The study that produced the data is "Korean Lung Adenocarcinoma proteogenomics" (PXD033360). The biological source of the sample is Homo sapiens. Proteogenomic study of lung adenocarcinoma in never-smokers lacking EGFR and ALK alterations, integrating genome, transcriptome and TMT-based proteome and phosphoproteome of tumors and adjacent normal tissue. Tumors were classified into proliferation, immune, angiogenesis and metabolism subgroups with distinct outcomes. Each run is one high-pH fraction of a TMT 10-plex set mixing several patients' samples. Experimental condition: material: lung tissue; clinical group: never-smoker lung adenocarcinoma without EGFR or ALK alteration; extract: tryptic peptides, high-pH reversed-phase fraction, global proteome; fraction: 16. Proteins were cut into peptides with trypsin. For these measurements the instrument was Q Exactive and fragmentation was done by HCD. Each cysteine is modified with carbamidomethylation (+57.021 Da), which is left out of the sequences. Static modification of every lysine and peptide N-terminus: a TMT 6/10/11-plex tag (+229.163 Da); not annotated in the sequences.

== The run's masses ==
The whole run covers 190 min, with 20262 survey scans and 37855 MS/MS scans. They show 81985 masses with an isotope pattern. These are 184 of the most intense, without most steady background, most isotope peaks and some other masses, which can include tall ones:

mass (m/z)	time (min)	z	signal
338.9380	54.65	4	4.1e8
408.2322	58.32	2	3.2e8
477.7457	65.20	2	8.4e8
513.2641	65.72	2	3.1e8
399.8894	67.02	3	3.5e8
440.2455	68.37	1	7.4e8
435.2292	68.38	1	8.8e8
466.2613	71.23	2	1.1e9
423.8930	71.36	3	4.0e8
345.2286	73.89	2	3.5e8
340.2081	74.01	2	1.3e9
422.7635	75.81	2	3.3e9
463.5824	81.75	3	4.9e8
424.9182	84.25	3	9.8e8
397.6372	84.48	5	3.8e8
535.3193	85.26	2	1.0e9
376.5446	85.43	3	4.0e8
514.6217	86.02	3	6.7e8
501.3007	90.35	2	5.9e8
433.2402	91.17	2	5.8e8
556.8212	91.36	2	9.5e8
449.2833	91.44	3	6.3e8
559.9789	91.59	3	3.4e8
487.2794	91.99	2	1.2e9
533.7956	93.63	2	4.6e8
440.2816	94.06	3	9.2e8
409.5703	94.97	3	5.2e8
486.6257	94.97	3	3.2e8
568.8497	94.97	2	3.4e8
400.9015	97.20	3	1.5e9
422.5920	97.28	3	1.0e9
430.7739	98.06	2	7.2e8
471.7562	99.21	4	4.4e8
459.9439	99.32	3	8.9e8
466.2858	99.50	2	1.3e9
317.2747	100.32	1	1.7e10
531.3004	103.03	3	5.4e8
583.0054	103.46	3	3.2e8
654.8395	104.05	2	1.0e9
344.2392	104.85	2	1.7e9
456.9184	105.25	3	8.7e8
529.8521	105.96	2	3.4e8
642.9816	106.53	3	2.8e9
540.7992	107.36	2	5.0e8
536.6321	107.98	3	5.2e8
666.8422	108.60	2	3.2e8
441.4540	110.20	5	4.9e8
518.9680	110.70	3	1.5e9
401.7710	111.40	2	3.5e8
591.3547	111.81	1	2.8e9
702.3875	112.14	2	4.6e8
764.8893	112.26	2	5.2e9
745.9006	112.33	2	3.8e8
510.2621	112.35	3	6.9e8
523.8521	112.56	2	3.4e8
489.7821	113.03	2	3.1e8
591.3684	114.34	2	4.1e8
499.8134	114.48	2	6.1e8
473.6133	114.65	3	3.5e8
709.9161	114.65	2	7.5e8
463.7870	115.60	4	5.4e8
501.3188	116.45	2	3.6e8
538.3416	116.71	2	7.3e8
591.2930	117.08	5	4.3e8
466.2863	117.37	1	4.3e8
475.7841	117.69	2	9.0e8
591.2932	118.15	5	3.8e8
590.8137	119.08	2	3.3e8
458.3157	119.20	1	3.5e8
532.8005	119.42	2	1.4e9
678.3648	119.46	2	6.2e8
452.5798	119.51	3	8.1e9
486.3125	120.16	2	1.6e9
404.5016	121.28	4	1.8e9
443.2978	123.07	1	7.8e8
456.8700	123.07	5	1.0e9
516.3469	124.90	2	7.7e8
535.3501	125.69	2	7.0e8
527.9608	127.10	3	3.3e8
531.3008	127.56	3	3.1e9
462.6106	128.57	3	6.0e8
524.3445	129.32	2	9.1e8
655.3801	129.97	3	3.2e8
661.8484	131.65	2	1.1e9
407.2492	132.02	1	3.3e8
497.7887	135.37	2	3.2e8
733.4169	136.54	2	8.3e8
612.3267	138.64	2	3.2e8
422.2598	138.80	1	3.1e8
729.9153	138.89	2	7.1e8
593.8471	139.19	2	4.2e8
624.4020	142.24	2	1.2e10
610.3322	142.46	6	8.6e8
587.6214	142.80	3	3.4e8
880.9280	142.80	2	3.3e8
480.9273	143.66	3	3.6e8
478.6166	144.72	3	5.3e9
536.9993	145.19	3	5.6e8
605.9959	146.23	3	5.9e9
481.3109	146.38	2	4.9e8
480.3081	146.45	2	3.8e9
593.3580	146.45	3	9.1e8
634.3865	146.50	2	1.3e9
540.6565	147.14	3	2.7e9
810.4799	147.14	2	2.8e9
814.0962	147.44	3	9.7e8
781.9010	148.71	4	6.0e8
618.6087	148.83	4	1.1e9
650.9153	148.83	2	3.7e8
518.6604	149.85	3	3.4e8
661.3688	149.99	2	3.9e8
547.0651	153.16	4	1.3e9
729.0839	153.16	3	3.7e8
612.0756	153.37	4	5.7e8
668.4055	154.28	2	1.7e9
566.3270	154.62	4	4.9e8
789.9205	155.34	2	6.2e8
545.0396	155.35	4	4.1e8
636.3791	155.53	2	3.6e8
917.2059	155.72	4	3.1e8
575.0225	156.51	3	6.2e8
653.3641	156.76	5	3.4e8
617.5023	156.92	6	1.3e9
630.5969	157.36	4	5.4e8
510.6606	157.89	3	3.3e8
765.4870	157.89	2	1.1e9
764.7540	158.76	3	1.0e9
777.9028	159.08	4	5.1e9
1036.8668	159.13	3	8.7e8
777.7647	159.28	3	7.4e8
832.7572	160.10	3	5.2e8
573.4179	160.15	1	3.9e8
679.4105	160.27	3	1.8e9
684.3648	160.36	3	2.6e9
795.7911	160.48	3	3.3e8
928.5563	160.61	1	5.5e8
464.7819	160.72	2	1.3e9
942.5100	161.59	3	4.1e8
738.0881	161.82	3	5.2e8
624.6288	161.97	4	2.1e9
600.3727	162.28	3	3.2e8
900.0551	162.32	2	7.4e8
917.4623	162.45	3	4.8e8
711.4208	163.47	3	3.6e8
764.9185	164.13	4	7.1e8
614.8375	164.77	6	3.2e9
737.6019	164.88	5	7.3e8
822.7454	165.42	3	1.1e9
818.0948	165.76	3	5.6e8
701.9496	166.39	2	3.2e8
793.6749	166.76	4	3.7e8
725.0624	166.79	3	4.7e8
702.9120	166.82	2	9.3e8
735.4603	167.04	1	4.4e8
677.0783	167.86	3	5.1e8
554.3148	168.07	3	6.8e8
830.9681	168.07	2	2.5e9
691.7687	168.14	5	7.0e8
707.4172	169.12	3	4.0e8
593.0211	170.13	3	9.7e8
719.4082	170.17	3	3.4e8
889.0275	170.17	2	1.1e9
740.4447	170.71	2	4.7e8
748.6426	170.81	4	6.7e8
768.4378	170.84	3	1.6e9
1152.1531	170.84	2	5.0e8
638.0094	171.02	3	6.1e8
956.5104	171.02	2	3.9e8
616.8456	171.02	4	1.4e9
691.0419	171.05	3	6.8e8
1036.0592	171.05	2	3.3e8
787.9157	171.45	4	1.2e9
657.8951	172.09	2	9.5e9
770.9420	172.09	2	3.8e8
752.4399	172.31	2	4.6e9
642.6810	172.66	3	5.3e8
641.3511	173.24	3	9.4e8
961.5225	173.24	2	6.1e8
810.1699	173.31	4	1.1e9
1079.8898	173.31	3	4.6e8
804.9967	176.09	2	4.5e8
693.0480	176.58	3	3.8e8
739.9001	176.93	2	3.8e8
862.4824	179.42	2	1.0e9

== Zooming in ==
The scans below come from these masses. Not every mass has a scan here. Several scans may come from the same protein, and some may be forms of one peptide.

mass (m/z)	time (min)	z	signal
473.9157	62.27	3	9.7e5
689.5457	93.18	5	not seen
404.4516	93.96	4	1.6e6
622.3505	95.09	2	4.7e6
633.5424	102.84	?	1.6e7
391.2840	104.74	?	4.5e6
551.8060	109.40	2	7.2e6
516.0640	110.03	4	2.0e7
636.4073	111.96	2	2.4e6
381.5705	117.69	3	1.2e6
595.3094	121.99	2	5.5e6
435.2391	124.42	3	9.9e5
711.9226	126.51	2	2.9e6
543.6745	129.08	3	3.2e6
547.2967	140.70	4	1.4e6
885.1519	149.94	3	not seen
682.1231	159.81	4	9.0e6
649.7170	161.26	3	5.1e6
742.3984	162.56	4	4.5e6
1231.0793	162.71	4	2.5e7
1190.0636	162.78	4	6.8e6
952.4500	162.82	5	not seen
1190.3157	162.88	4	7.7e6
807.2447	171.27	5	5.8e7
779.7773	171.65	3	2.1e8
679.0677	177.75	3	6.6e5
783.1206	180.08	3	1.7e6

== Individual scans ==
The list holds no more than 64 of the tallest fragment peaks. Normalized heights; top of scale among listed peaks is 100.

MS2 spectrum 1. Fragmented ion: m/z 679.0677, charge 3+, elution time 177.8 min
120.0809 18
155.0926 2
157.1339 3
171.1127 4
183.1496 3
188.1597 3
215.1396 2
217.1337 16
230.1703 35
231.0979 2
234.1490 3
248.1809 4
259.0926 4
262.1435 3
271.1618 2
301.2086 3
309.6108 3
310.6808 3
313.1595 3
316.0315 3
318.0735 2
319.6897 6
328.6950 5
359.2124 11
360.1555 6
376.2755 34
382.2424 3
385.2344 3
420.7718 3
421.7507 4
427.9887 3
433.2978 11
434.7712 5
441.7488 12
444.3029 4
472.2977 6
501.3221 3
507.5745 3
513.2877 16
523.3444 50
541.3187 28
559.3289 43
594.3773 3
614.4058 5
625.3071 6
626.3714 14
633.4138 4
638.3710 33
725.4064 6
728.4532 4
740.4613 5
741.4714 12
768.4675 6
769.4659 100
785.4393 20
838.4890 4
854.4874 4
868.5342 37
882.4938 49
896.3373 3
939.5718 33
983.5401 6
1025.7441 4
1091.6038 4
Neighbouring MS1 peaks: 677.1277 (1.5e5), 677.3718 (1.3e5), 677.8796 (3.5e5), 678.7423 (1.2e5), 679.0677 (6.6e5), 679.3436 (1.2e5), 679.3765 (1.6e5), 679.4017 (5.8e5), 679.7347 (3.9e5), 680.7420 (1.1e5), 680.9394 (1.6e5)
Match: EISPLVAITPFDFK
How sure: 99%
Ion assignments: 769.47 is b5; 523.34 is y2; 882.49 is y5; 559.33 is b3; 868.53 is b6; 230.17 is tag ion; 376.28 is y1; 638.37 is y3; 939.57 is b7; 541.32 is b3-H2O; 785.44 is y4; 120.08 is immonium F; 741.47 is a5; 441.75 is y5^2+; 359.21 is b1; 472.30 is b2; 983.54 is y6; 319.69 is y3^2+; 360.16 is PFD internal; 444.30 is a2; 171.11 is VA internal; 310.68 is y3-H2O^2+; 215.14 is IT internal

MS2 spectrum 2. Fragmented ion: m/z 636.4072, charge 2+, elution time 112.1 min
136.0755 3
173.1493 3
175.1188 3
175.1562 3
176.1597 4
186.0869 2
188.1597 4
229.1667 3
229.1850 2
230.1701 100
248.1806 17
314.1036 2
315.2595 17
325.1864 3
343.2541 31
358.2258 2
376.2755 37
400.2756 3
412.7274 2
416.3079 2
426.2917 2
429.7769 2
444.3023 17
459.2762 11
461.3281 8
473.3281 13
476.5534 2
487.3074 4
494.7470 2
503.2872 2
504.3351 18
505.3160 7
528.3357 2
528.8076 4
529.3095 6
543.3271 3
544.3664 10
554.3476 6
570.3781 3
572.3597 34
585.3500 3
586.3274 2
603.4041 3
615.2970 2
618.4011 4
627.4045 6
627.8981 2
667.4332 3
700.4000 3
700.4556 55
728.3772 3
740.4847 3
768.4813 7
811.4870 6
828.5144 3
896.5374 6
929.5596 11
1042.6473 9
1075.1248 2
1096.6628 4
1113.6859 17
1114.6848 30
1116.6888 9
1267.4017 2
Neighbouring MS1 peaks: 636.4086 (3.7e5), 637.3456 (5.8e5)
Match: LTQPVQK
How sure: 99%
Ion assignments: 230.17 is tag ion; 700.46 is y4; 376.28 is y1; 572.36 is b3; 343.25 is b1; 504.34 is y2; 444.30 is b2; 315.26 is a1; 929.56 is y6; 544.37 is a3; 768.48 is b5; 896.54 is b6; 627.40 is p-H2O^2+; 554.35 is b3-H2O; 811.49 is y5-NH3; 487.31 is y2-NH3; 603.40 is y3; 740.48 is a5; 325.19 is QPV internal; 828.51 is y5; 426.29 is b2-H2O; 627.90 is p-NH3^2+; 416.31 is a2

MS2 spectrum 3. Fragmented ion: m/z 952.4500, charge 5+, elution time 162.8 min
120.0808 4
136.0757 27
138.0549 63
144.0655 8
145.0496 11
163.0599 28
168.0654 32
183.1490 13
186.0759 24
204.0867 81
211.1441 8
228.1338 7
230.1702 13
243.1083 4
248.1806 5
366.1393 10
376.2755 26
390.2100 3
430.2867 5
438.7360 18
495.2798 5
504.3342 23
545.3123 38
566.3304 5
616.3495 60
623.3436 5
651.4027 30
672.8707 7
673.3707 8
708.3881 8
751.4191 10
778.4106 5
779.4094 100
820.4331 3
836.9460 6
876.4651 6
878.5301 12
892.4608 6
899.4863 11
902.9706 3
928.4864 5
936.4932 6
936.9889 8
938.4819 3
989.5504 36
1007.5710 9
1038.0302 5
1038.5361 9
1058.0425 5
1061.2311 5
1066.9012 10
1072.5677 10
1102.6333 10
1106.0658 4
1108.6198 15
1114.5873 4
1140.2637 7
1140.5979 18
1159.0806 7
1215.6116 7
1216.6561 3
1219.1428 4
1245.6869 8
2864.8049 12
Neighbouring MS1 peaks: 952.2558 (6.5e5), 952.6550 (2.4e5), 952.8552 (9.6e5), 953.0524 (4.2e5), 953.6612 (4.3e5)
Match: SLDAYPILNQAQALENHTEVQFQK, glycosylated (about 1541 Da of glycan, composition uncertain), taking the precursor as the M+2 isotope peak
How sure: 90%
Ion assignments: 779.41 is b5; 204.09 is ox HexNAc; 138.05 is ox HexNAc fragment; 616.35 is b4; 545.31 is b3; 989.55 is b7; 168.07 is ox HexNAc-2H2O; 651.40 is y3; 136.08 is immonium Y; 376.28 is y1; 186.08 is ox HexNAc-H2O; 504.33 is y2; 1140.60 is Y1^3+ M+1; 1108.62 is y7; 183.15 is PI-CO internal; 230.17 is tag ion; 878.53 is y5; 366.14 is ox HexHexNAc; 751.42 is a5; 1072.57 is Y0^3+; 1102.63 is b8; 1007.57 is y6; 144.07 is ox HexNAc fragment; 211.14 is PI internal; 936.99 is y14^2+ M+1; 1245.69 is y8; 1140.26 is Y1^3+; 228.13 is LN internal; 876.47 is b6; 892.46 is y13-NH3^2+; 836.95 is y12^2+; 936.49 is y14^2+; 495.28 is y6-H2O^2+; 566.33 is PILNQ internal; 430.29 is b2; 623.34 is y8^2+; 120.08 is immonium F; 243.11 is NQ internal

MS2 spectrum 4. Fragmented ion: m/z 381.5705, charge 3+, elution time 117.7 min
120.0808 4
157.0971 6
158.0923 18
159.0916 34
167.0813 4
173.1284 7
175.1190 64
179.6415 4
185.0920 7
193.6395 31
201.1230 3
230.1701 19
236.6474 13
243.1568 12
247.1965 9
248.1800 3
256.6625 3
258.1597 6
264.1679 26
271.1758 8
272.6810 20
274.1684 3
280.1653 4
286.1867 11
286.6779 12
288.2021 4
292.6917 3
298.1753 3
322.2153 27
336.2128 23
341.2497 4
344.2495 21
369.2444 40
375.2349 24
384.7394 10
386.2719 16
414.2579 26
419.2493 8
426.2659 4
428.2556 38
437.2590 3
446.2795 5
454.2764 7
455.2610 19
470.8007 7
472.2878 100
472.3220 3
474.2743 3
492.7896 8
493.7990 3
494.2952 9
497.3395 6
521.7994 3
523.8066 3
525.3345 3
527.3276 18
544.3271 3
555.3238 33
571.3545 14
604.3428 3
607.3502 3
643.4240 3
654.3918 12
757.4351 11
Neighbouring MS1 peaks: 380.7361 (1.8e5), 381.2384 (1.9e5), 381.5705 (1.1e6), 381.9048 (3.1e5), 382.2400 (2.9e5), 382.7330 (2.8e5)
Match: RWVPSLR
How sure: 99%
Ion assignments: 472.29 is y4; 175.12 is y1; 428.26 is b5^2+; 159.09 is immonium W; 555.32 is b2-NH3; 193.64 is b1^2+; 375.23 is y3; 336.21 is b3^2+; 230.17 is tag ion; 455.26 is y4-NH3; 158.09 is y1-NH3; 386.27 is b1; 571.35 is y5; 236.65 is y4^2+; 654.39 is b3-NH3; 286.68 is b2^2+; 757.44 is y6; 384.74 is b4^2+; 271.18 is y2-NH3; 419.25 is b5-H2O^2+; 454.28 is y4-H2O; 185.09 is PS internal; 173.13 is SL-CO internal; 157.10 is PS-CO internal; 167.08 is PS-H2O internal; 280.17 is PSL-H2O internal; 288.20 is y2; 298.18 is PSL internal; 201.12 is SL internal; 643.42 is a3

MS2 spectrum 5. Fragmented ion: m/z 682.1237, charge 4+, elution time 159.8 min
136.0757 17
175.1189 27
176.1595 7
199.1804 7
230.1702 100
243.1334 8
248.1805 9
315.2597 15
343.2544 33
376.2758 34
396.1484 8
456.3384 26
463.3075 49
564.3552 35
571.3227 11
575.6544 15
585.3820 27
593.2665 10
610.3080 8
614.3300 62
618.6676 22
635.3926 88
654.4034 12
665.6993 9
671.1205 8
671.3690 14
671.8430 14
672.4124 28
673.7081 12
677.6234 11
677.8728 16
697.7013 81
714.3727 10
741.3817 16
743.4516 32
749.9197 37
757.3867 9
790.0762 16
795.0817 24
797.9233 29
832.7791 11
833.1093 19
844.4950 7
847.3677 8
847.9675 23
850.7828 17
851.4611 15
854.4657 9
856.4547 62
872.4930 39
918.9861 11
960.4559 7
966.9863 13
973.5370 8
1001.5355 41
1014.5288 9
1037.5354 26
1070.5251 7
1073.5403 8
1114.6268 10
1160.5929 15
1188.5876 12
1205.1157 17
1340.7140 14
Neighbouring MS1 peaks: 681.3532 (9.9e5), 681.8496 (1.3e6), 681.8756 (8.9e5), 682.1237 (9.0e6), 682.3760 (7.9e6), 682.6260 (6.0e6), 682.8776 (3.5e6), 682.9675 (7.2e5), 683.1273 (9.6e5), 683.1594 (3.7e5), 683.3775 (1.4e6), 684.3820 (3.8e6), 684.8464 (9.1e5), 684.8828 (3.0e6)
Match: LIESAEELIRDGRYTDATSK
How sure: 99%
Ion assignments: 230.17 is tag ion; 635.39 is y4; 697.70 is b16^3+; 614.33 is y9^2+; 463.31 is y2; 1001.54 is b7; 872.49 is b6; 749.92 is b11^2+; 564.36 is y3; 376.28 is y1; 343.25 is b1; 743.45 is b5; 797.92 is y12-NH3^2+; 672.41 is b4; 585.38 is b3; 1037.54 is b16-NH3^2+; 456.34 is b2; 795.08 is y19^3+; 847.97 is b13-NH3^2+; 618.67 is y14^3+; 136.08 is immonium Y; 677.87 is p-NH3^4+; 741.38 is y11-NH3^2+; 315.26 is a1; 575.65 is y13^3+; 851.46 is y6; 671.84 is y10^2+; 654.40 is b4-H2O; 677.62 is p-H2O^4+; 571.32 is b13^3+; 918.99 is y14-NH3^2+; 714.37 is y17^3+; 1114.63 is b8; 1014.53 is y7; 757.39 is y18^3+; 973.54 is a7; 243.13 is IE internal; 844.50 is a6

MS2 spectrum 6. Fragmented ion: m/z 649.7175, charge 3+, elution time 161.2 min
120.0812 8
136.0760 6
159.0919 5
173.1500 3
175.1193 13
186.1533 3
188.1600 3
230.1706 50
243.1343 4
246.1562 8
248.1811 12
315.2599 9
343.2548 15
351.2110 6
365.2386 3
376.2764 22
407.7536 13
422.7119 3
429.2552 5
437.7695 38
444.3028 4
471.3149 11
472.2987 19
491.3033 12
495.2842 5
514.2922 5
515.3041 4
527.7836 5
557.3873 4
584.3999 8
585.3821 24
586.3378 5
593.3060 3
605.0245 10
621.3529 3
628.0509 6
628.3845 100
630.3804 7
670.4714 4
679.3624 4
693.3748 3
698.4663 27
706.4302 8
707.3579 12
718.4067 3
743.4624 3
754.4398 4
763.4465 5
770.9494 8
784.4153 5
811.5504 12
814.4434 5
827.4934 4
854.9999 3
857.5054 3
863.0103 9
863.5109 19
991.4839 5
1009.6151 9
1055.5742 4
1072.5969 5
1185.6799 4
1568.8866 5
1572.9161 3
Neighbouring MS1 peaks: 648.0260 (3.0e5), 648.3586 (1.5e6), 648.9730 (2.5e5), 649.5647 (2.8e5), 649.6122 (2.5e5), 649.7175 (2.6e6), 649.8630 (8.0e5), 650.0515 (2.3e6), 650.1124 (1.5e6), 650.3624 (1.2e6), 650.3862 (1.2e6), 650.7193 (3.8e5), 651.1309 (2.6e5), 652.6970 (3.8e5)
Match: LELLLM[Oxidation]DNLRDK
How sure: 99%
Ion assignments: 628.38 is p-CH4SO^3+; 230.17 is tag ion; 437.77 is y5^2+; 698.47 is b4; 585.38 is b3; 376.28 is y1; 472.30 is b2; 343.25 is b1; 811.55 is b5; 491.30 is y2; 315.26 is a1; 1009.62 is b7-CH4SO; 246.16 is y2^2+; 630.38 is y3-NH3; 429.26 is y5-NH3^2+; 495.28 is y6^2+; 1072.60 is y7-CH4SO; 1185.68 is y8-CH4SO; 444.30 is a2; 557.39 is a3; 670.47 is a4; 743.46 is y4-NH3; 857.51 is y5-NH3

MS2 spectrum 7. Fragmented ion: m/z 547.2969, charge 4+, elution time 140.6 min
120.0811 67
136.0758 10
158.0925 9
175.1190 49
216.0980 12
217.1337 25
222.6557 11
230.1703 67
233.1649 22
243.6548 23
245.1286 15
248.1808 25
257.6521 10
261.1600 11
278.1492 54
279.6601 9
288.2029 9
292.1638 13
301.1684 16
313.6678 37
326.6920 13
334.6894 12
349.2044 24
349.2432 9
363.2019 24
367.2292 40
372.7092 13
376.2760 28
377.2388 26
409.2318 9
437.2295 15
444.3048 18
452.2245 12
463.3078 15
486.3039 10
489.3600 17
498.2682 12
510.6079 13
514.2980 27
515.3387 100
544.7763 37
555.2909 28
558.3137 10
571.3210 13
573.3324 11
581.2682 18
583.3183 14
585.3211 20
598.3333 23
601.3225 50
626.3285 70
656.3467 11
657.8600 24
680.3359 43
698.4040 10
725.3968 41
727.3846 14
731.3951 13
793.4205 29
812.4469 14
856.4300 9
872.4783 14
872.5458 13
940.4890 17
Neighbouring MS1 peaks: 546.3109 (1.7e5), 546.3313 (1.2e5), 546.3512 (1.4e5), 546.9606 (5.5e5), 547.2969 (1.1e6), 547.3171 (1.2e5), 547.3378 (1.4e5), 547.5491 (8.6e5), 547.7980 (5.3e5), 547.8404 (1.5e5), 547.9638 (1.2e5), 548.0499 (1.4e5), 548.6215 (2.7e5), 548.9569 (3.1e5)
Match: HMGAVFLLSQEAGGDLRR
How sure: 99%
Ion assignments: 626.33 is b4; 120.08 is immonium F; 230.17 is tag ion; 278.15 is b3^2+; 601.32 is y11^2+; 175.12 is y1; 725.40 is b5; 367.23 is b1; 544.78 is y10^2+; 313.67 is b4^2+; 555.29 is b3; 657.86 is y12^2+; 363.20 is b5^2+; 598.33 is a4; 233.16 is FL-CO internal; 444.30 is y3; 437.23 is y8^2+; 727.38 is y7-NH3; 731.40 is y13^2+; 372.71 is y7^2+; 216.10 is SQ internal; 498.27 is b2; 656.35 is y6-NH3; 261.16 is FL internal; 222.66 is y3^2+; 856.43 is y8-NH3; 158.09 is y1-NH3

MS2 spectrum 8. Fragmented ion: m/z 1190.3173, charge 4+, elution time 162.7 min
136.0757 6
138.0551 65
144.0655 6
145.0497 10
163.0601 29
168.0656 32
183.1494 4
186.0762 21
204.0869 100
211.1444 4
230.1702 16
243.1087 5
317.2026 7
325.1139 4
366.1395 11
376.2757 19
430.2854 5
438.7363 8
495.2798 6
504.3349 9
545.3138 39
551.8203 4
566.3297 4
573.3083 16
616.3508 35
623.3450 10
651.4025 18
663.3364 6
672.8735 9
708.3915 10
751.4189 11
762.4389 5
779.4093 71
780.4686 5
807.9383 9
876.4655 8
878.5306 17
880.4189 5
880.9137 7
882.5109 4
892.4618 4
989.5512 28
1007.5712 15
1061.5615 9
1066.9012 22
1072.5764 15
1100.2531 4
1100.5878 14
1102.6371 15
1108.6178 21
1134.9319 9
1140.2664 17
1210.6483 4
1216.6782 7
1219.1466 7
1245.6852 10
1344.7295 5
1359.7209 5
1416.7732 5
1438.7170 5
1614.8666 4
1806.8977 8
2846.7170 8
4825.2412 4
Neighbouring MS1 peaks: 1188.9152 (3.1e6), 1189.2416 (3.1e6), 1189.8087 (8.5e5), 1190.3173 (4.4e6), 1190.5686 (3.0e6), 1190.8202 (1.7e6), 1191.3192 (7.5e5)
Match: SLDAYPILNQAQALEN[Glycan:HexNAc2Hex7]HTEVQFQK picked at isotope +2
How sure: 90%
Ion assignments: 204.09 is ox HexNAc; 779.41 is b5; 138.06 is ox HexNAc fragment; 545.31 is b3; 616.35 is b4; 168.07 is ox HexNAc-2H2O; 989.55 is b7; 1108.62 is y7; 186.08 is ox HexNAc-H2O; 376.28 is y1; 651.40 is y3; 1140.27 is Y1^3+; 878.53 is y5; 230.17 is tag ion; 1102.64 is b8; 1072.58 is Y0^3+; 1007.57 is y6; 751.42 is a5; 366.14 is ox HexHexNAc; 1245.69 is y8; 623.35 is y8^2+; 504.33 is y2; 876.47 is b6; 1216.68 is b9; 317.20 is b1; 495.28 is y6-H2O^2+; 144.07 is ox HexNAc fragment; 136.08 is immonium Y; 1344.73 is b10; 1359.72 is y9; 430.29 is b2; 762.44 is y4-NH3; 243.11 is NQ internal; 1614.87 is b13; 892.46 is y13-NH3^2+; 183.15 is PI-CO internal; 566.33 is PILNQ internal; 211.14 is PI internal; 1210.65 is y19-NH3^2+

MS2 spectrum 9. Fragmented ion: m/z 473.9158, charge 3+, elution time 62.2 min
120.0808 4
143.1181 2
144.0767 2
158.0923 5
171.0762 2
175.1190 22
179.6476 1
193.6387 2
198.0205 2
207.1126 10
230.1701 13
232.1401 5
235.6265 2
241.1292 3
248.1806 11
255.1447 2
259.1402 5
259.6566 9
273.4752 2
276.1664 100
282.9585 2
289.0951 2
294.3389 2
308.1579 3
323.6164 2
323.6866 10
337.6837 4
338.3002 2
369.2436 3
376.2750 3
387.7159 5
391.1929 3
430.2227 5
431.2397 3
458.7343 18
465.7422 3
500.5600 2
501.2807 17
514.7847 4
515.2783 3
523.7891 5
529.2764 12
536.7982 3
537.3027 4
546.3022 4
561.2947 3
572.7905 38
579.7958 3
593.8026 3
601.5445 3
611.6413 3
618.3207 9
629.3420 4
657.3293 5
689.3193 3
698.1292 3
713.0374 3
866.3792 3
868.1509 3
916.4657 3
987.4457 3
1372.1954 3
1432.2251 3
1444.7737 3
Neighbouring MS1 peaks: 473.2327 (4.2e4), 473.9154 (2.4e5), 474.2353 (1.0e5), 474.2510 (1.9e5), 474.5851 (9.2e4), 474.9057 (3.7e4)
Match: RCQQGGIDTR
How sure: 99%
Ion assignments: 276.17 is y2; 572.79 is b8^2+; 175.12 is y1; 458.73 is b6^2+; 230.17 is tag ion; 529.28 is b2-NH3; 618.32 is y6; 158.09 is y1-NH3; 259.14 is y2-NH3; 430.22 is b5^2+; 657.33 is b3-NH3; 337.68 is b3^2+; 546.30 is b2; 561.29 is y5; 515.28 is b7^2+; 916.47 is b6; 391.19 is y3; 289.10 is CQ internal; 193.64 is b1^2+

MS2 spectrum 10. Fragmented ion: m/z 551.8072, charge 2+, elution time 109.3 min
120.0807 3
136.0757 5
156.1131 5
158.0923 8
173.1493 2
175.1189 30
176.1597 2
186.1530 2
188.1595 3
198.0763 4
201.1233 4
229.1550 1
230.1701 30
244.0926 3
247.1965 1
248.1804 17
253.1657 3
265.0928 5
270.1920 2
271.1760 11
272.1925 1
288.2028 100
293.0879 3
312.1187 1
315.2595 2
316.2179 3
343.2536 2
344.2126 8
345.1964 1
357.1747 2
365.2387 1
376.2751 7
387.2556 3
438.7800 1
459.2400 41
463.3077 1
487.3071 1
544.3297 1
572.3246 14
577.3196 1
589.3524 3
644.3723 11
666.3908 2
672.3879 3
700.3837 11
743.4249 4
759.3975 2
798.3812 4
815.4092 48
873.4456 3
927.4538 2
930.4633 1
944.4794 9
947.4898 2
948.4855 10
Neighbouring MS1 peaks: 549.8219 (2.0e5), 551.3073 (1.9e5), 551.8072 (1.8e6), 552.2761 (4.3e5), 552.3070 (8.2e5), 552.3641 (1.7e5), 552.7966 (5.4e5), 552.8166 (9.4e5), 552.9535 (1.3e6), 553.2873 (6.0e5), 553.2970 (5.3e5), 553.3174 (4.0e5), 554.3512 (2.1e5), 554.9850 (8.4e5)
Match: NDLNELR
How sure: 90%
Ion assignments: 288.20 is y2; 815.41 is b5; 459.24 is b2; 230.17 is tag ion; 175.12 is y1; 572.32 is b3; 644.37 is y5; 271.18 is y2-NH3; 158.09 is y1-NH3; 344.21 is b1; 798.38 is b5-NH3; 316.22 is a1; 244.09 is NE internal; 759.40 is y6; 270.19 is y2-H2O; 357.17 is LNE internal; 544.33 is a3

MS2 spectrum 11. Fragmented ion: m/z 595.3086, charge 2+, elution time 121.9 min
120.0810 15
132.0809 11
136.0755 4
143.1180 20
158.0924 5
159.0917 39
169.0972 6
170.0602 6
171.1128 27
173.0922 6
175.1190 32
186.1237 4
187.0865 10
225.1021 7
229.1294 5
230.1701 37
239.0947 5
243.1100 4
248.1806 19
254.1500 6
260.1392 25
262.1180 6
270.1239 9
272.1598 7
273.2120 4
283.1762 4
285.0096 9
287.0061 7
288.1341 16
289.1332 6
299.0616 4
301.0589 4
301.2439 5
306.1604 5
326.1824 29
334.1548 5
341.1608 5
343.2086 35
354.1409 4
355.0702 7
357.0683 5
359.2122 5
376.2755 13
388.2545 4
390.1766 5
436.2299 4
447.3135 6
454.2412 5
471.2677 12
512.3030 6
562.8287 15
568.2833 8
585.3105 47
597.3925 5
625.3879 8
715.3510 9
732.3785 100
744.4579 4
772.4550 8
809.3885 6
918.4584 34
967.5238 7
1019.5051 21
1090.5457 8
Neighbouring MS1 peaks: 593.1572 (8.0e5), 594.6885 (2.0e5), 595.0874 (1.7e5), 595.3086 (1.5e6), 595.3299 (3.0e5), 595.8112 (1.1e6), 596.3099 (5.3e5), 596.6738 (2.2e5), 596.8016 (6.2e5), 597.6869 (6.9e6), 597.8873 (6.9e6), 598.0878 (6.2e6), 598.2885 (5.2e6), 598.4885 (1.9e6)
Match: not identified

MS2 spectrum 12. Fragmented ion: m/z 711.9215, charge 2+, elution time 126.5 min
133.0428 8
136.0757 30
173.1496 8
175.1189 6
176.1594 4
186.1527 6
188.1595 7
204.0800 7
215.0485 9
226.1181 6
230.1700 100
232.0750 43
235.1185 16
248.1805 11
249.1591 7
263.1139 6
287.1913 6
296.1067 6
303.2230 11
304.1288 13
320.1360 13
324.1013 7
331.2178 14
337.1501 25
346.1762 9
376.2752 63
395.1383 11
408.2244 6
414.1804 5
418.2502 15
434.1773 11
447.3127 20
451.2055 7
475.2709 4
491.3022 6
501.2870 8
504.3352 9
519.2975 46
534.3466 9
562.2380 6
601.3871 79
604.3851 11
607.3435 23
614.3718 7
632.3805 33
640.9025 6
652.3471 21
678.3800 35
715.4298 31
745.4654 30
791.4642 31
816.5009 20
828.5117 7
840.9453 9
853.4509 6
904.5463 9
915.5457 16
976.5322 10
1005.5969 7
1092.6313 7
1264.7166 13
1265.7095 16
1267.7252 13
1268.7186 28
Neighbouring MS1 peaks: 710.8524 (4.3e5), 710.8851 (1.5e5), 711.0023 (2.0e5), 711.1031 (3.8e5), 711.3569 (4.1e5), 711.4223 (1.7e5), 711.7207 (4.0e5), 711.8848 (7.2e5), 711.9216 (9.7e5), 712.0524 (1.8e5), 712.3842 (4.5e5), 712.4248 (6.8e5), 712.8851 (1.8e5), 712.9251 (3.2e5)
Match: TSTILACAK
How sure: 99%
Ion assignments: 230.17 is tag ion; 376.28 is y1; 519.30 is b3; 678.38 is y4; 632.38 is b4; 791.46 is y5; 745.47 is b5; 607.34 is y3; 447.31 is y2; 816.50 is b6; 418.25 is b2; 331.22 is b1; 604.39 is a4; 303.22 is a1; 976.53 is b7; 904.55 is y6; 501.29 is b3-H2O; 133.04 is immonium C(cam); 1092.63 is y8; 1005.60 is y7; 614.37 is b4-H2O; 491.30 is a3

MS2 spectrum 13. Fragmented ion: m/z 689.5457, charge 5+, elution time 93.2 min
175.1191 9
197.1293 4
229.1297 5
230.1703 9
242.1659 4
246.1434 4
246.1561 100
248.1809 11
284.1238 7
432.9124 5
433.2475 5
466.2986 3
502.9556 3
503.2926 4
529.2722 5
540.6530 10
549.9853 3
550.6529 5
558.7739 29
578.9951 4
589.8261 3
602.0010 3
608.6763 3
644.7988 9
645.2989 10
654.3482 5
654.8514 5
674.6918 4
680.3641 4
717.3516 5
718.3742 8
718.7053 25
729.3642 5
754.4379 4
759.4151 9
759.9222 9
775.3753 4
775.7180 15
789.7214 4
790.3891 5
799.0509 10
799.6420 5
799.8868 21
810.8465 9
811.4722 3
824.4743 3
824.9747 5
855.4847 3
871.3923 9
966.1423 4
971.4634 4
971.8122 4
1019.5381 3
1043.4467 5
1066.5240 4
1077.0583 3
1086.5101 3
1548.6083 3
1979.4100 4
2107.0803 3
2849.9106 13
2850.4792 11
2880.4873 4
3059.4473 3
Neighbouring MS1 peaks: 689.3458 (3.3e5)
Match: no reliable match

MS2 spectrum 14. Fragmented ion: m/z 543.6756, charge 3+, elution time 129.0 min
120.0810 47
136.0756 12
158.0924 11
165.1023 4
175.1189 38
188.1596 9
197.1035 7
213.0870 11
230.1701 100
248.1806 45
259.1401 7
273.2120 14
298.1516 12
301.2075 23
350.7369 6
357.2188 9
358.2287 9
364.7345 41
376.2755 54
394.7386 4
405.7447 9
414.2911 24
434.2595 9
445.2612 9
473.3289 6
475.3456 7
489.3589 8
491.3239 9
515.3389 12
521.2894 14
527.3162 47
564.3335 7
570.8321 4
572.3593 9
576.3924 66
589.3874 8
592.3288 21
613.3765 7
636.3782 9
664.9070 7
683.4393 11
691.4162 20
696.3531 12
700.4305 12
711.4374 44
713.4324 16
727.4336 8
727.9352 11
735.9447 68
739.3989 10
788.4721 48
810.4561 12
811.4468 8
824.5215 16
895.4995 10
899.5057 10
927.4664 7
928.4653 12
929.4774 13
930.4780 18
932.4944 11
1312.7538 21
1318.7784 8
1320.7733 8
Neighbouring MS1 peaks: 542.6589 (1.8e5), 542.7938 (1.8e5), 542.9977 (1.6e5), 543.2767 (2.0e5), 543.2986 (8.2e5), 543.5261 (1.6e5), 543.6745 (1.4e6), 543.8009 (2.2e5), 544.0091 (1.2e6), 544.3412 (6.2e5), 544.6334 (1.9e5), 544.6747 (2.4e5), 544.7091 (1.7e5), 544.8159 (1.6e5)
Match: AITGRIPDSLK
How sure: 99%
Ion assignments: 230.17 is tag ion; 576.39 is y3; 376.28 is y1; 788.47 is y5; 527.32 is b8^2+; 711.44 is b5-NH3; 364.73 is b5^2+; 414.29 is b2; 301.21 is b1; 691.42 is y4; 824.52 is b6-NH3; 273.21 is a1; 515.34 is b3; 572.36 is b4; 489.36 is y2; 664.91 is y10^2+; 570.83 is b9^2+; 394.74 is y5^2+

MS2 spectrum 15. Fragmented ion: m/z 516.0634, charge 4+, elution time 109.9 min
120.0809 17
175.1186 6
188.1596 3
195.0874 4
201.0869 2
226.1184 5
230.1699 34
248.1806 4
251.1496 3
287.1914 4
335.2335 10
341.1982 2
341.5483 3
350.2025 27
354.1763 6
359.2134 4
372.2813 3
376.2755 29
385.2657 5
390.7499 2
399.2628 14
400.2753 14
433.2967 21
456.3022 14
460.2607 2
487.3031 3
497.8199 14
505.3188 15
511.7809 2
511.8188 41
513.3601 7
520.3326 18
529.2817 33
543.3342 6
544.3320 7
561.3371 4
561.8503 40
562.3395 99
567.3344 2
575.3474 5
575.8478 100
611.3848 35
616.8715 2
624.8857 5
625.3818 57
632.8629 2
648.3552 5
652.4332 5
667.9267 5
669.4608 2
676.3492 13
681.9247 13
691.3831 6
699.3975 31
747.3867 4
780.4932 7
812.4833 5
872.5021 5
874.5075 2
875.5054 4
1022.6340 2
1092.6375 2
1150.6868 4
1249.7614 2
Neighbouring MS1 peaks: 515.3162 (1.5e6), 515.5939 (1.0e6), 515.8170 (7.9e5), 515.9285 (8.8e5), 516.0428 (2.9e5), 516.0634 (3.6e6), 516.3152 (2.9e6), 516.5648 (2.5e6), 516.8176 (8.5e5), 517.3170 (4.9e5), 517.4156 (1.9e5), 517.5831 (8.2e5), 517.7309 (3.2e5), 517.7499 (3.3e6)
Match: GLLRQPQQVIHGEK
How sure: 99%
Ion assignments: 575.85 is b8^2+; 562.34 is y3; 625.38 is b9^2+; 511.82 is b7^2+; 230.17 is tag ion; 699.40 is y4; 376.28 is y1; 350.20 is y4^2+; 505.32 is y2; 400.28 is b2; 399.26 is b5^2+; 681.92 is b10^2+; 335.23 is b4^2+; 544.33 is y3-H2O; 780.49 is b5-NH3; 513.36 is b3; 354.18 is QPQ internal; 226.12 is QP internal; 812.48 is y5; 652.43 is b4-NH3; 195.09 is HG internal; 1150.69 is b8; 287.19 is b1; 487.30 is y2-H2O; 251.15 is IH internal; 372.28 is a2; 341.20 is y4-H2O^2+; 632.86 is y9^2+; 669.46 is b4; 390.75 is b5-NH3^2+; 567.33 is b8-NH3^2+; 616.87 is b9-NH3^2+; 1249.76 is b9; 1022.63 is b7

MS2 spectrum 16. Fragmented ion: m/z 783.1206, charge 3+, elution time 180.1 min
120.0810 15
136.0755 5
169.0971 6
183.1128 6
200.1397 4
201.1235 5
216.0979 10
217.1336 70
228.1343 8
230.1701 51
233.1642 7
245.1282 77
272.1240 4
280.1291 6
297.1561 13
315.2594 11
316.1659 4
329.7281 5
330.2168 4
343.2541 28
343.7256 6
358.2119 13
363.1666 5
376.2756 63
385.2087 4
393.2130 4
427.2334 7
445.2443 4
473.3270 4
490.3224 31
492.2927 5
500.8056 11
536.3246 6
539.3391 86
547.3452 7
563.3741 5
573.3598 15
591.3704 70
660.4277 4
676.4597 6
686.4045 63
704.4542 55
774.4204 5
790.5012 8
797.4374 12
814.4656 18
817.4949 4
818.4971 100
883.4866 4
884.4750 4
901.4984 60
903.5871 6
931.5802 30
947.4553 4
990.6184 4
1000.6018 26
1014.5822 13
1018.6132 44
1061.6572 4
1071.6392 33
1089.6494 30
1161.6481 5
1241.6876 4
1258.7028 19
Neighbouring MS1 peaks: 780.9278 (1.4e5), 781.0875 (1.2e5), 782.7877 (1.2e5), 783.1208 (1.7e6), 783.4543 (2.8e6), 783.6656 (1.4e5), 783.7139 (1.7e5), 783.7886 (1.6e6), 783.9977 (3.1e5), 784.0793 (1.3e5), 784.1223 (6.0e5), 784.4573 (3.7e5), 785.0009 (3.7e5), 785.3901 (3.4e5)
Match: IFTLNLSAPFISQFYK
How sure: 99%
Ion assignments: 818.50 is b5; 539.34 is y2; 245.13 is PF internal; 591.37 is b3; 217.13 is PF-CO internal; 376.28 is y1; 686.40 is y3; 901.50 is y5; 704.45 is b4; 230.17 is tag ion; 1018.61 is b7; 1071.64 is b8-H2O; 490.32 is b2; 931.58 is b6; 1089.65 is b8; 343.25 is b1; 1000.60 is b7-H2O; 1258.70 is y8; 814.47 is y4; 120.08 is immonium F; 573.36 is b3-H2O; 1014.58 is y6; 358.21 is PFI internal; 797.44 is y4-NH3; 315.26 is a1; 216.10 is SQ internal; 228.13 is LN internal; 790.50 is a5; 169.10 is AP internal; 903.59 is a6; 183.11 is LS-H2O internal; 676.46 is a4; 1161.65 is y7; 201.12 is LS internal; 363.17 is SQF internal; 136.08 is immonium Y; 563.37 is a3; 990.62 is a7; 316.17 is APF internal; 884.48 is y5-NH3; 445.24 is PFIS internal; 1061.66 is a8; 200.14 is LN-CO internal; 883.49 is y5-H2O; 1241.69 is y8-NH3

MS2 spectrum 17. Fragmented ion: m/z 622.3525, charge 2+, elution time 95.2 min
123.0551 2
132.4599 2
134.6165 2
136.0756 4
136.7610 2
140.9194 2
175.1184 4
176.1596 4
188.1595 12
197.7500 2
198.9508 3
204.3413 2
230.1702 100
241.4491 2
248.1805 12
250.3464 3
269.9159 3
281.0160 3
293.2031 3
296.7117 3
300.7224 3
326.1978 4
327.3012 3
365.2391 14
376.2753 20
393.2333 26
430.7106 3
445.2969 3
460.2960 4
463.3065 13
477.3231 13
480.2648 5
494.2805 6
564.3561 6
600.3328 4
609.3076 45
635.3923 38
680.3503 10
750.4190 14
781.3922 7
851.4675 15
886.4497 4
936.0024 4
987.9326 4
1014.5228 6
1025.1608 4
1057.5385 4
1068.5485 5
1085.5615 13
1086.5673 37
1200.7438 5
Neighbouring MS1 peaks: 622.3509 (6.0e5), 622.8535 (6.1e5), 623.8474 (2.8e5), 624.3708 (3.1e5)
Against scan 5, the neutral mass is about 1481.78 Da lighter. Recurring here: that scan's y1, y2, y3, y4 and y6.
Match: YTDATSK
How sure: 99%
Ion assignments: 230.17 is tag ion; 609.31 is b3; 635.39 is y4; 393.23 is b1; 376.28 is y1; 851.47 is y6; 750.42 is y5; 365.24 is a1; 463.31 is y2; 680.35 is b4; 781.39 is b5; 494.28 is b2; 564.36 is y3; 136.08 is immonium Y; 445.30 is y2-H2O

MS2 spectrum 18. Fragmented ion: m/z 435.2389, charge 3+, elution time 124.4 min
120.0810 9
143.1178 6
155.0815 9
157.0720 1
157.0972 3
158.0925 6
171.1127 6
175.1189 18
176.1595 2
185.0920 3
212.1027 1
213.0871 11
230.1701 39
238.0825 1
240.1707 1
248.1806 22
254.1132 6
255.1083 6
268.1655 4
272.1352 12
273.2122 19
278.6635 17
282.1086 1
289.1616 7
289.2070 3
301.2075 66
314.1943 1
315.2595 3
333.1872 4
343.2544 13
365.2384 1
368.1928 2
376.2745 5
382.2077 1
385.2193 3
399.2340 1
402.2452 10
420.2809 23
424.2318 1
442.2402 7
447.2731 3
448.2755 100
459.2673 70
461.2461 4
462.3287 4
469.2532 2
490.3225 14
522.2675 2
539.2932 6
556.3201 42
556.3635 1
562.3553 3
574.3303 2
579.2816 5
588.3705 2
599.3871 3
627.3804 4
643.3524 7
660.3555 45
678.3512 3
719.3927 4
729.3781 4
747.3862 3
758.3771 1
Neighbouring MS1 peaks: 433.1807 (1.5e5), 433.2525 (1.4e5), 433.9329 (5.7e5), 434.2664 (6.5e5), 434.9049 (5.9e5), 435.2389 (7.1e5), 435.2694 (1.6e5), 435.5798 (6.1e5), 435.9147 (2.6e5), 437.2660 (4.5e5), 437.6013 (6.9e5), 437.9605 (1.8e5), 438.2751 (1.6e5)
Match: AFPDSPGLNR picked at isotope +1
How sure: 99%
Ion assignments: 448.28 is b2; 459.27 is y4; 301.21 is b1; 660.36 is b4; 556.32 is y5; 230.17 is tag ion; 420.28 is a2; 273.21 is a1; 175.12 is y1; 278.66 is y5^2+; 272.14 is y2-NH3; 213.09 is PD internal; 402.25 is y3; 155.08 is PG internal; 120.08 is immonium F; 643.35 is y6; 442.24 is y4-NH3; 289.16 is y2; 143.12 is GL-CO internal; 539.29 is y5-NH3; 171.11 is GL internal; 158.09 is y1-NH3; 719.39 is a5; 268.17 is PGL internal; 729.38 is b5-H2O; 385.22 is y3-NH3; 747.39 is b5; 185.09 is SP internal; 157.10 is SP-CO internal; 382.21 is PGLN internal; 758.38 is y7

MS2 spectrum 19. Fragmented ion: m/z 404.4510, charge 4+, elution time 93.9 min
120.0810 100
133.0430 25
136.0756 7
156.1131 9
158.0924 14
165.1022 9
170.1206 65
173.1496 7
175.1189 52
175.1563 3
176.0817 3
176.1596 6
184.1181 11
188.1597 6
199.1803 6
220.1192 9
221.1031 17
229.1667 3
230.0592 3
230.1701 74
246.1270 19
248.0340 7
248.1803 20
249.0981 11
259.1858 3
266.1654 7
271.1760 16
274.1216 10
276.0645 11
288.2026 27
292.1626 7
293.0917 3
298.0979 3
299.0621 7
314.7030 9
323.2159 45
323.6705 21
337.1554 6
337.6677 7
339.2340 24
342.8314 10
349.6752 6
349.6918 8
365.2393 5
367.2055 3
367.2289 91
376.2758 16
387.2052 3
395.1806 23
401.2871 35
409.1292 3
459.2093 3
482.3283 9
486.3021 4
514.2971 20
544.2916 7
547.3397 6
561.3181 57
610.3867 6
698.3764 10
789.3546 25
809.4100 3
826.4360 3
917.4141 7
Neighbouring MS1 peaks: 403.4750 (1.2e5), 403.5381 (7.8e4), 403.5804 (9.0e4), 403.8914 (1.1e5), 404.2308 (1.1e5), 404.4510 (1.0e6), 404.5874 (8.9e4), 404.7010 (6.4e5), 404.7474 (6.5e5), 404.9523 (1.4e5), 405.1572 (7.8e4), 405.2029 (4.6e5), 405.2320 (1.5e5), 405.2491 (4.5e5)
Match: HFCDQHCLLR
How sure: 99%
Ion assignments: 120.08 is immonium F; 367.23 is b1; 230.17 is tag ion; 561.32 is y4; 175.12 is y1; 401.29 is y3; 288.20 is y2; 133.04 is immonium C(cam); 789.35 is b4; 339.23 is a1; 395.18 is b4^2+; 514.30 is b2; 246.13 is CL-CO internal; 271.18 is y2-NH3; 158.09 is y1-NH3; 184.12 is b1^2+; 276.06 is CD internal; 274.12 is CL internal; 698.38 is y5; 349.69 is y5^2+; 337.67 is b3^2+; 917.41 is b5; 544.29 is y4-NH3; 486.30 is a2; 809.41 is y6-NH3; 826.44 is y6; 387.21 is CLL internal; 459.21 is b5^2+; 298.10 is HC internal

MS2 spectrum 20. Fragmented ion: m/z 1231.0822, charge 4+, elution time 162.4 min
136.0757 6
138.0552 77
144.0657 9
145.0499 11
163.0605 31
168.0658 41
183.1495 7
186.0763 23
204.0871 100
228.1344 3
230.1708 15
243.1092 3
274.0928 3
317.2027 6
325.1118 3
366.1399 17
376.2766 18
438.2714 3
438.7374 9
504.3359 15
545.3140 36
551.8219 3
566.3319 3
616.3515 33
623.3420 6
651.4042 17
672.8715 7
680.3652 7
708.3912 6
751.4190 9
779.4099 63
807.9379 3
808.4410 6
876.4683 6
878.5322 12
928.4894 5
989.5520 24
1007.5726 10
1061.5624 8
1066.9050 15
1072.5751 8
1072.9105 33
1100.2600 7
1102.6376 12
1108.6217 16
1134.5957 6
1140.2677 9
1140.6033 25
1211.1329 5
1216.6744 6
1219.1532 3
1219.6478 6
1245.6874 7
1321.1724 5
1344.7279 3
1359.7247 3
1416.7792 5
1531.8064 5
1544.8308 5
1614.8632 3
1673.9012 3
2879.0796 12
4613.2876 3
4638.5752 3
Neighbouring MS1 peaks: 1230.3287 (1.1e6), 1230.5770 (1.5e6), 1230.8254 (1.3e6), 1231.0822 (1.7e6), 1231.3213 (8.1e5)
Match: SLDAYPILNQAQALENHTEVQFQK carrying about 1705 Da of N-glycan of unsettled composition, taking the precursor as the M+1 isotope peak
How sure: 90%
Ion assignments: 204.09 is ox HexNAc; 138.06 is ox HexNAc fragment; 779.41 is b5; 168.07 is ox HexNAc-2H2O; 545.31 is b3; 616.35 is b4; 1140.60 is Y1^3+ M+1; 989.55 is b7; 186.08 is ox HexNAc-H2O; 376.28 is y1; 651.40 is y3; 366.14 is ox HexHexNAc; 1108.62 is y7; 230.17 is tag ion; 504.34 is y2; 1102.64 is b8; 878.53 is y5; 1007.57 is y6; 751.42 is a5; 1140.27 is Y1^3+; 144.07 is ox HexNAc fragment; 1072.58 is Y0^3+; 680.37 is y9^2+; 1245.69 is y8; 623.34 is y8^2+; 317.20 is b1; 136.08 is immonium Y; 876.47 is b6; 1216.67 is b9; 566.33 is PILNQ internal; 243.11 is NQ internal; 1344.73 is b10; 438.27 is PILN internal; 228.13 is LN internal; 1359.72 is y9; 1614.86 is b13

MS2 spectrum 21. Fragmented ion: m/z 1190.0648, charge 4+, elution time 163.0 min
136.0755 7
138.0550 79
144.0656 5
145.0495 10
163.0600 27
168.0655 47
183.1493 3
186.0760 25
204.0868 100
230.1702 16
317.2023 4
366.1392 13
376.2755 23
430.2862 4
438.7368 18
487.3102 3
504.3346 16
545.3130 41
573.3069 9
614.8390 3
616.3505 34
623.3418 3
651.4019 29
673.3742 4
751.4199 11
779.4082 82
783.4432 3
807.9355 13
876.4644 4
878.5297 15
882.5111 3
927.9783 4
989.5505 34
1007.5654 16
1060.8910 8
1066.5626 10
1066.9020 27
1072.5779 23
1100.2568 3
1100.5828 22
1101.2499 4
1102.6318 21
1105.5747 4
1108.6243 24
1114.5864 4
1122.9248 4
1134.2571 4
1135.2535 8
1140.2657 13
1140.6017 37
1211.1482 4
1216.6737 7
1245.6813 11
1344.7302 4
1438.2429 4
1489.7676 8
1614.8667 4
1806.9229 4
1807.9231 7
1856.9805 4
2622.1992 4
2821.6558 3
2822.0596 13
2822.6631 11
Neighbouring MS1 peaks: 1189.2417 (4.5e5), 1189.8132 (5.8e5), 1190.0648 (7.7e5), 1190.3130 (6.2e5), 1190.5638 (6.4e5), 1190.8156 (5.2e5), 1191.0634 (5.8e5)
Match: SLDAYPILNQAQALEN[Glycan:HexNAc2Hex7]HTEVQFQK picked at isotope +1
How sure: 90%
Ion assignments: 204.09 is ox HexNAc; 779.41 is b5; 138.06 is ox HexNAc fragment; 168.07 is ox HexNAc-2H2O; 545.31 is b3; 1140.60 is Y1^3+ M+1; 616.35 is b4; 989.55 is b7; 651.40 is y3; 186.08 is ox HexNAc-H2O; 1108.62 is y7; 1072.58 is Y0^3+; 376.28 is y1; 1102.63 is b8; 230.17 is tag ion; 504.33 is y2; 1007.57 is y6; 878.53 is y5; 1140.27 is Y1^3+; 366.14 is ox HexHexNAc; 1245.68 is y8; 751.42 is a5; 1216.67 is b9; 136.08 is immonium Y; 144.07 is ox HexNAc fragment; 430.29 is b2; 1614.87 is b13; 927.98 is y14-NH3^2+; 1105.57 is y17-NH3^2+; 1856.98 is b15; 876.46 is b6; 317.20 is b1; 1344.73 is b10; 487.31 is y2-NH3; 623.34 is y8^2+

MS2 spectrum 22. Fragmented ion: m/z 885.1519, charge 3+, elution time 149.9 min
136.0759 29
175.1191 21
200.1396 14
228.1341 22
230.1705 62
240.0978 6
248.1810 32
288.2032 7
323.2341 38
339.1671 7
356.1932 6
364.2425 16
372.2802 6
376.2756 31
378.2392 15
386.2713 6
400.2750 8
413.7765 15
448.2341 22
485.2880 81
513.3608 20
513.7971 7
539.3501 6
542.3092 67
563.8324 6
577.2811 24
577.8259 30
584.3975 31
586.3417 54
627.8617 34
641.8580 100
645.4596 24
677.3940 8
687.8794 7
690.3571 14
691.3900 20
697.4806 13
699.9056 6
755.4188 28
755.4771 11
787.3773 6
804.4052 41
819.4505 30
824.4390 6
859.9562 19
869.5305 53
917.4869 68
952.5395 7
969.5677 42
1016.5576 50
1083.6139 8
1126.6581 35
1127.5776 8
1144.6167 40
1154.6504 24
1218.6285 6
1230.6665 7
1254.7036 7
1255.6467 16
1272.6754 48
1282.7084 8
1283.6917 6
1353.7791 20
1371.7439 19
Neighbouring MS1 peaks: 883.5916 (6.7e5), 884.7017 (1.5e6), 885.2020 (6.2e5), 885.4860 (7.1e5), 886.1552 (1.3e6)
Match: RVAAQVDGGAQVQQVLNIECLR
How sure: 99%
Ion assignments: 641.86 is b11^2+; 485.29 is b7^2+; 917.49 is y7; 542.31 is b9^2+; 230.17 is tag ion; 1016.56 is y8; 1272.68 is y10; 969.57 is b7; 804.41 is y6; 1144.62 is y9; 1126.66 is a10; 577.83 is b10^2+; 819.45 is b14^2+; 755.42 is b13^2+; 577.28 is y4; 1154.65 is b10; 228.13 is QV internal; 448.23 is y3; 175.12 is y1; 691.39 is b12^2+; 1371.74 is y11; 1255.65 is y10-NH3; 378.24 is b5^2+; 200.14 is QV-CO internal; 690.36 is y5; 755.48 is b5; 1282.71 is b11; 1083.61 is b9; 952.54 is b7-NH3; 513.80 is b8^2+; 288.20 is y2; 787.38 is y6-NH3; 539.35 is b3-NH3; 386.27 is b1; 356.19 is QVQ internal

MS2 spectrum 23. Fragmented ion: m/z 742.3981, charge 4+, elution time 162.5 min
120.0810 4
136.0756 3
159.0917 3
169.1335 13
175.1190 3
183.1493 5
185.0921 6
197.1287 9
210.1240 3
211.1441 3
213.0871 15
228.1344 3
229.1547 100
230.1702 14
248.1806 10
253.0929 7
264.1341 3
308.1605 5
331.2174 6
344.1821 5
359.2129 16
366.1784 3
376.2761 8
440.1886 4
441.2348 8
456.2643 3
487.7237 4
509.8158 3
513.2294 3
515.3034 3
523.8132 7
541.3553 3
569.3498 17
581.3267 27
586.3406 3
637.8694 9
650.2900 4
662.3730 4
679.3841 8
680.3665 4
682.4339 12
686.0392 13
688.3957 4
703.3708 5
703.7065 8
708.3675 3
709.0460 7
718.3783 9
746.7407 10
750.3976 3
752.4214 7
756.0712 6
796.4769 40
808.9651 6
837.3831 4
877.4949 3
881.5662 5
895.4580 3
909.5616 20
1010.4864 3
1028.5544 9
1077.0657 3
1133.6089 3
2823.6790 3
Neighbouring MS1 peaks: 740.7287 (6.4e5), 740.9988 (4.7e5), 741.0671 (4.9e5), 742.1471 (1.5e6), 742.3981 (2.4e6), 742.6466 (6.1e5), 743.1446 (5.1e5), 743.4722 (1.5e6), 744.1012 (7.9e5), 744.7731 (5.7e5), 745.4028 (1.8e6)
Match: EPILNIHDLTQIHSDM[Oxidation]NLPVPDPI
How sure: 75%
Alternative assignments: EPILNIHDLTQIHSDMNLP[Oxidation]VPDPI (prob. 15%)
Ion assignments, assuming the first: 229.15 is y2; 796.48 is b5; 581.33 is b8^2+; 909.56 is b6; 569.35 is b3; 359.21 is b1; 213.09 is PD internal; 230.17 is tag ion; 169.13 is PV-CO internal; 682.43 is b4; 197.13 is PV internal; 637.87 is b9^2+; 441.23 is y4; 679.38 is b10-H2O^2+; 523.81 is b7^2+; 253.09 is HD internal; 752.42 is b11^2+; 808.97 is b12^2+; 331.22 is a1; 185.09 is PD-CO internal; 881.57 is a6; 344.18 is y3; 688.40 is b10^2+; 228.13 is LN internal; 456.26 is b2; 541.36 is a3; 877.49 is b13^2+; 211.14 is y2-H2O; 366.18 is IHD internal; 515.30 is b7-NH3^2+

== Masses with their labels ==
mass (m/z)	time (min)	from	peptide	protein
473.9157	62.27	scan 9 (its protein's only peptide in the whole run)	RCQQGGIDTR	CUL7 (or a close relative) (rests on one peptide)
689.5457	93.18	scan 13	not assigned	-
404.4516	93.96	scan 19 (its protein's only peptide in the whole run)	HFCDQHCLLR	ZMYM2 (rests on one peptide)
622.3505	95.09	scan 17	YTDATSK	DNAJC3
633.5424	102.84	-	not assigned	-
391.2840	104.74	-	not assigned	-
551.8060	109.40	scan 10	NDLNELR	MYO5B
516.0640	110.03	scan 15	GLLRQPQQVIHGEK	ITGA3
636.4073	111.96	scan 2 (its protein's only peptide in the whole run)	LTQPVQK	FMN1 (rests on one peptide)
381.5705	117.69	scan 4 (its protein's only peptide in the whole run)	RWVPSLR	SMARCA1 (rests on one peptide)
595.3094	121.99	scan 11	not assigned	-
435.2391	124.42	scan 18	AFPDSPGLNR picked at isotope +1	SPR
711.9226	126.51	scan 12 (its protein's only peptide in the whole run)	TSTILACAK	RFC5 (rests on one peptide)
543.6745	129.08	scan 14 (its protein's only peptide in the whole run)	AITGRIPDSLK	CTBP1 (rests on one peptide)
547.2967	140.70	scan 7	HMGAVFLLSQEAGGDLRR	ITGA3
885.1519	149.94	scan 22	RVAAQVDGGAQVQQVLNIECLR	AP2A1
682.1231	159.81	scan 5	LIESAEELIRDGRYTDATSK	DNAJC3
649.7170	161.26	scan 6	LELLLM[Oxidation]DNLRDK	ITGA3
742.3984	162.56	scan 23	EPILNIHDLTQIHSDM[Oxidation]NLPVPDPI (site uncertain)	PSME3
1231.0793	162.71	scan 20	SLDAYPILNQAQALENHTEVQFQK with an N-glycan of about 1705 Da, composition not settled, taking the precursor as the M+1 isotope peak	ITGA3
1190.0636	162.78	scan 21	SLDAYPILNQAQALEN[Glycan:HexNAc2Hex7]HTEVQFQK picked at isotope +1	ITGA3
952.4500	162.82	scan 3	SLDAYPILNQAQALENHTEVQFQK carrying about 1541 Da of N-glycan of unsettled composition, taking the precursor as the M+2 isotope peak	ITGA3
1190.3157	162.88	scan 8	SLDAYPILNQAQALEN[Glycan:HexNAc2Hex7]HTEVQFQK picked at isotope +2	ITGA3
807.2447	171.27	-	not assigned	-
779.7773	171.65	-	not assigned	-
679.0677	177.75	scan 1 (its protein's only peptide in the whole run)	EISPLVAITPFDFK	HBS1L (rests on one peptide)
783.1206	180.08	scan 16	IFTLNLSAPFISQFYK	ADK

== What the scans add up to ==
- Scans 3, 6, 7, 8, 15, 20 and 21: 4 peptides of Integrin alpha-3 (ITGA3, P26006). These scans cover residues 277-294, 408-421, 553-564 and 590-613 of its 1051 residues.
- Scans 5 and 17: 2 peptides of DnaJ homolog subfamily C member 3 (DNAJC3, Q13217). These scans cover residues 271-290 of its 504 residues.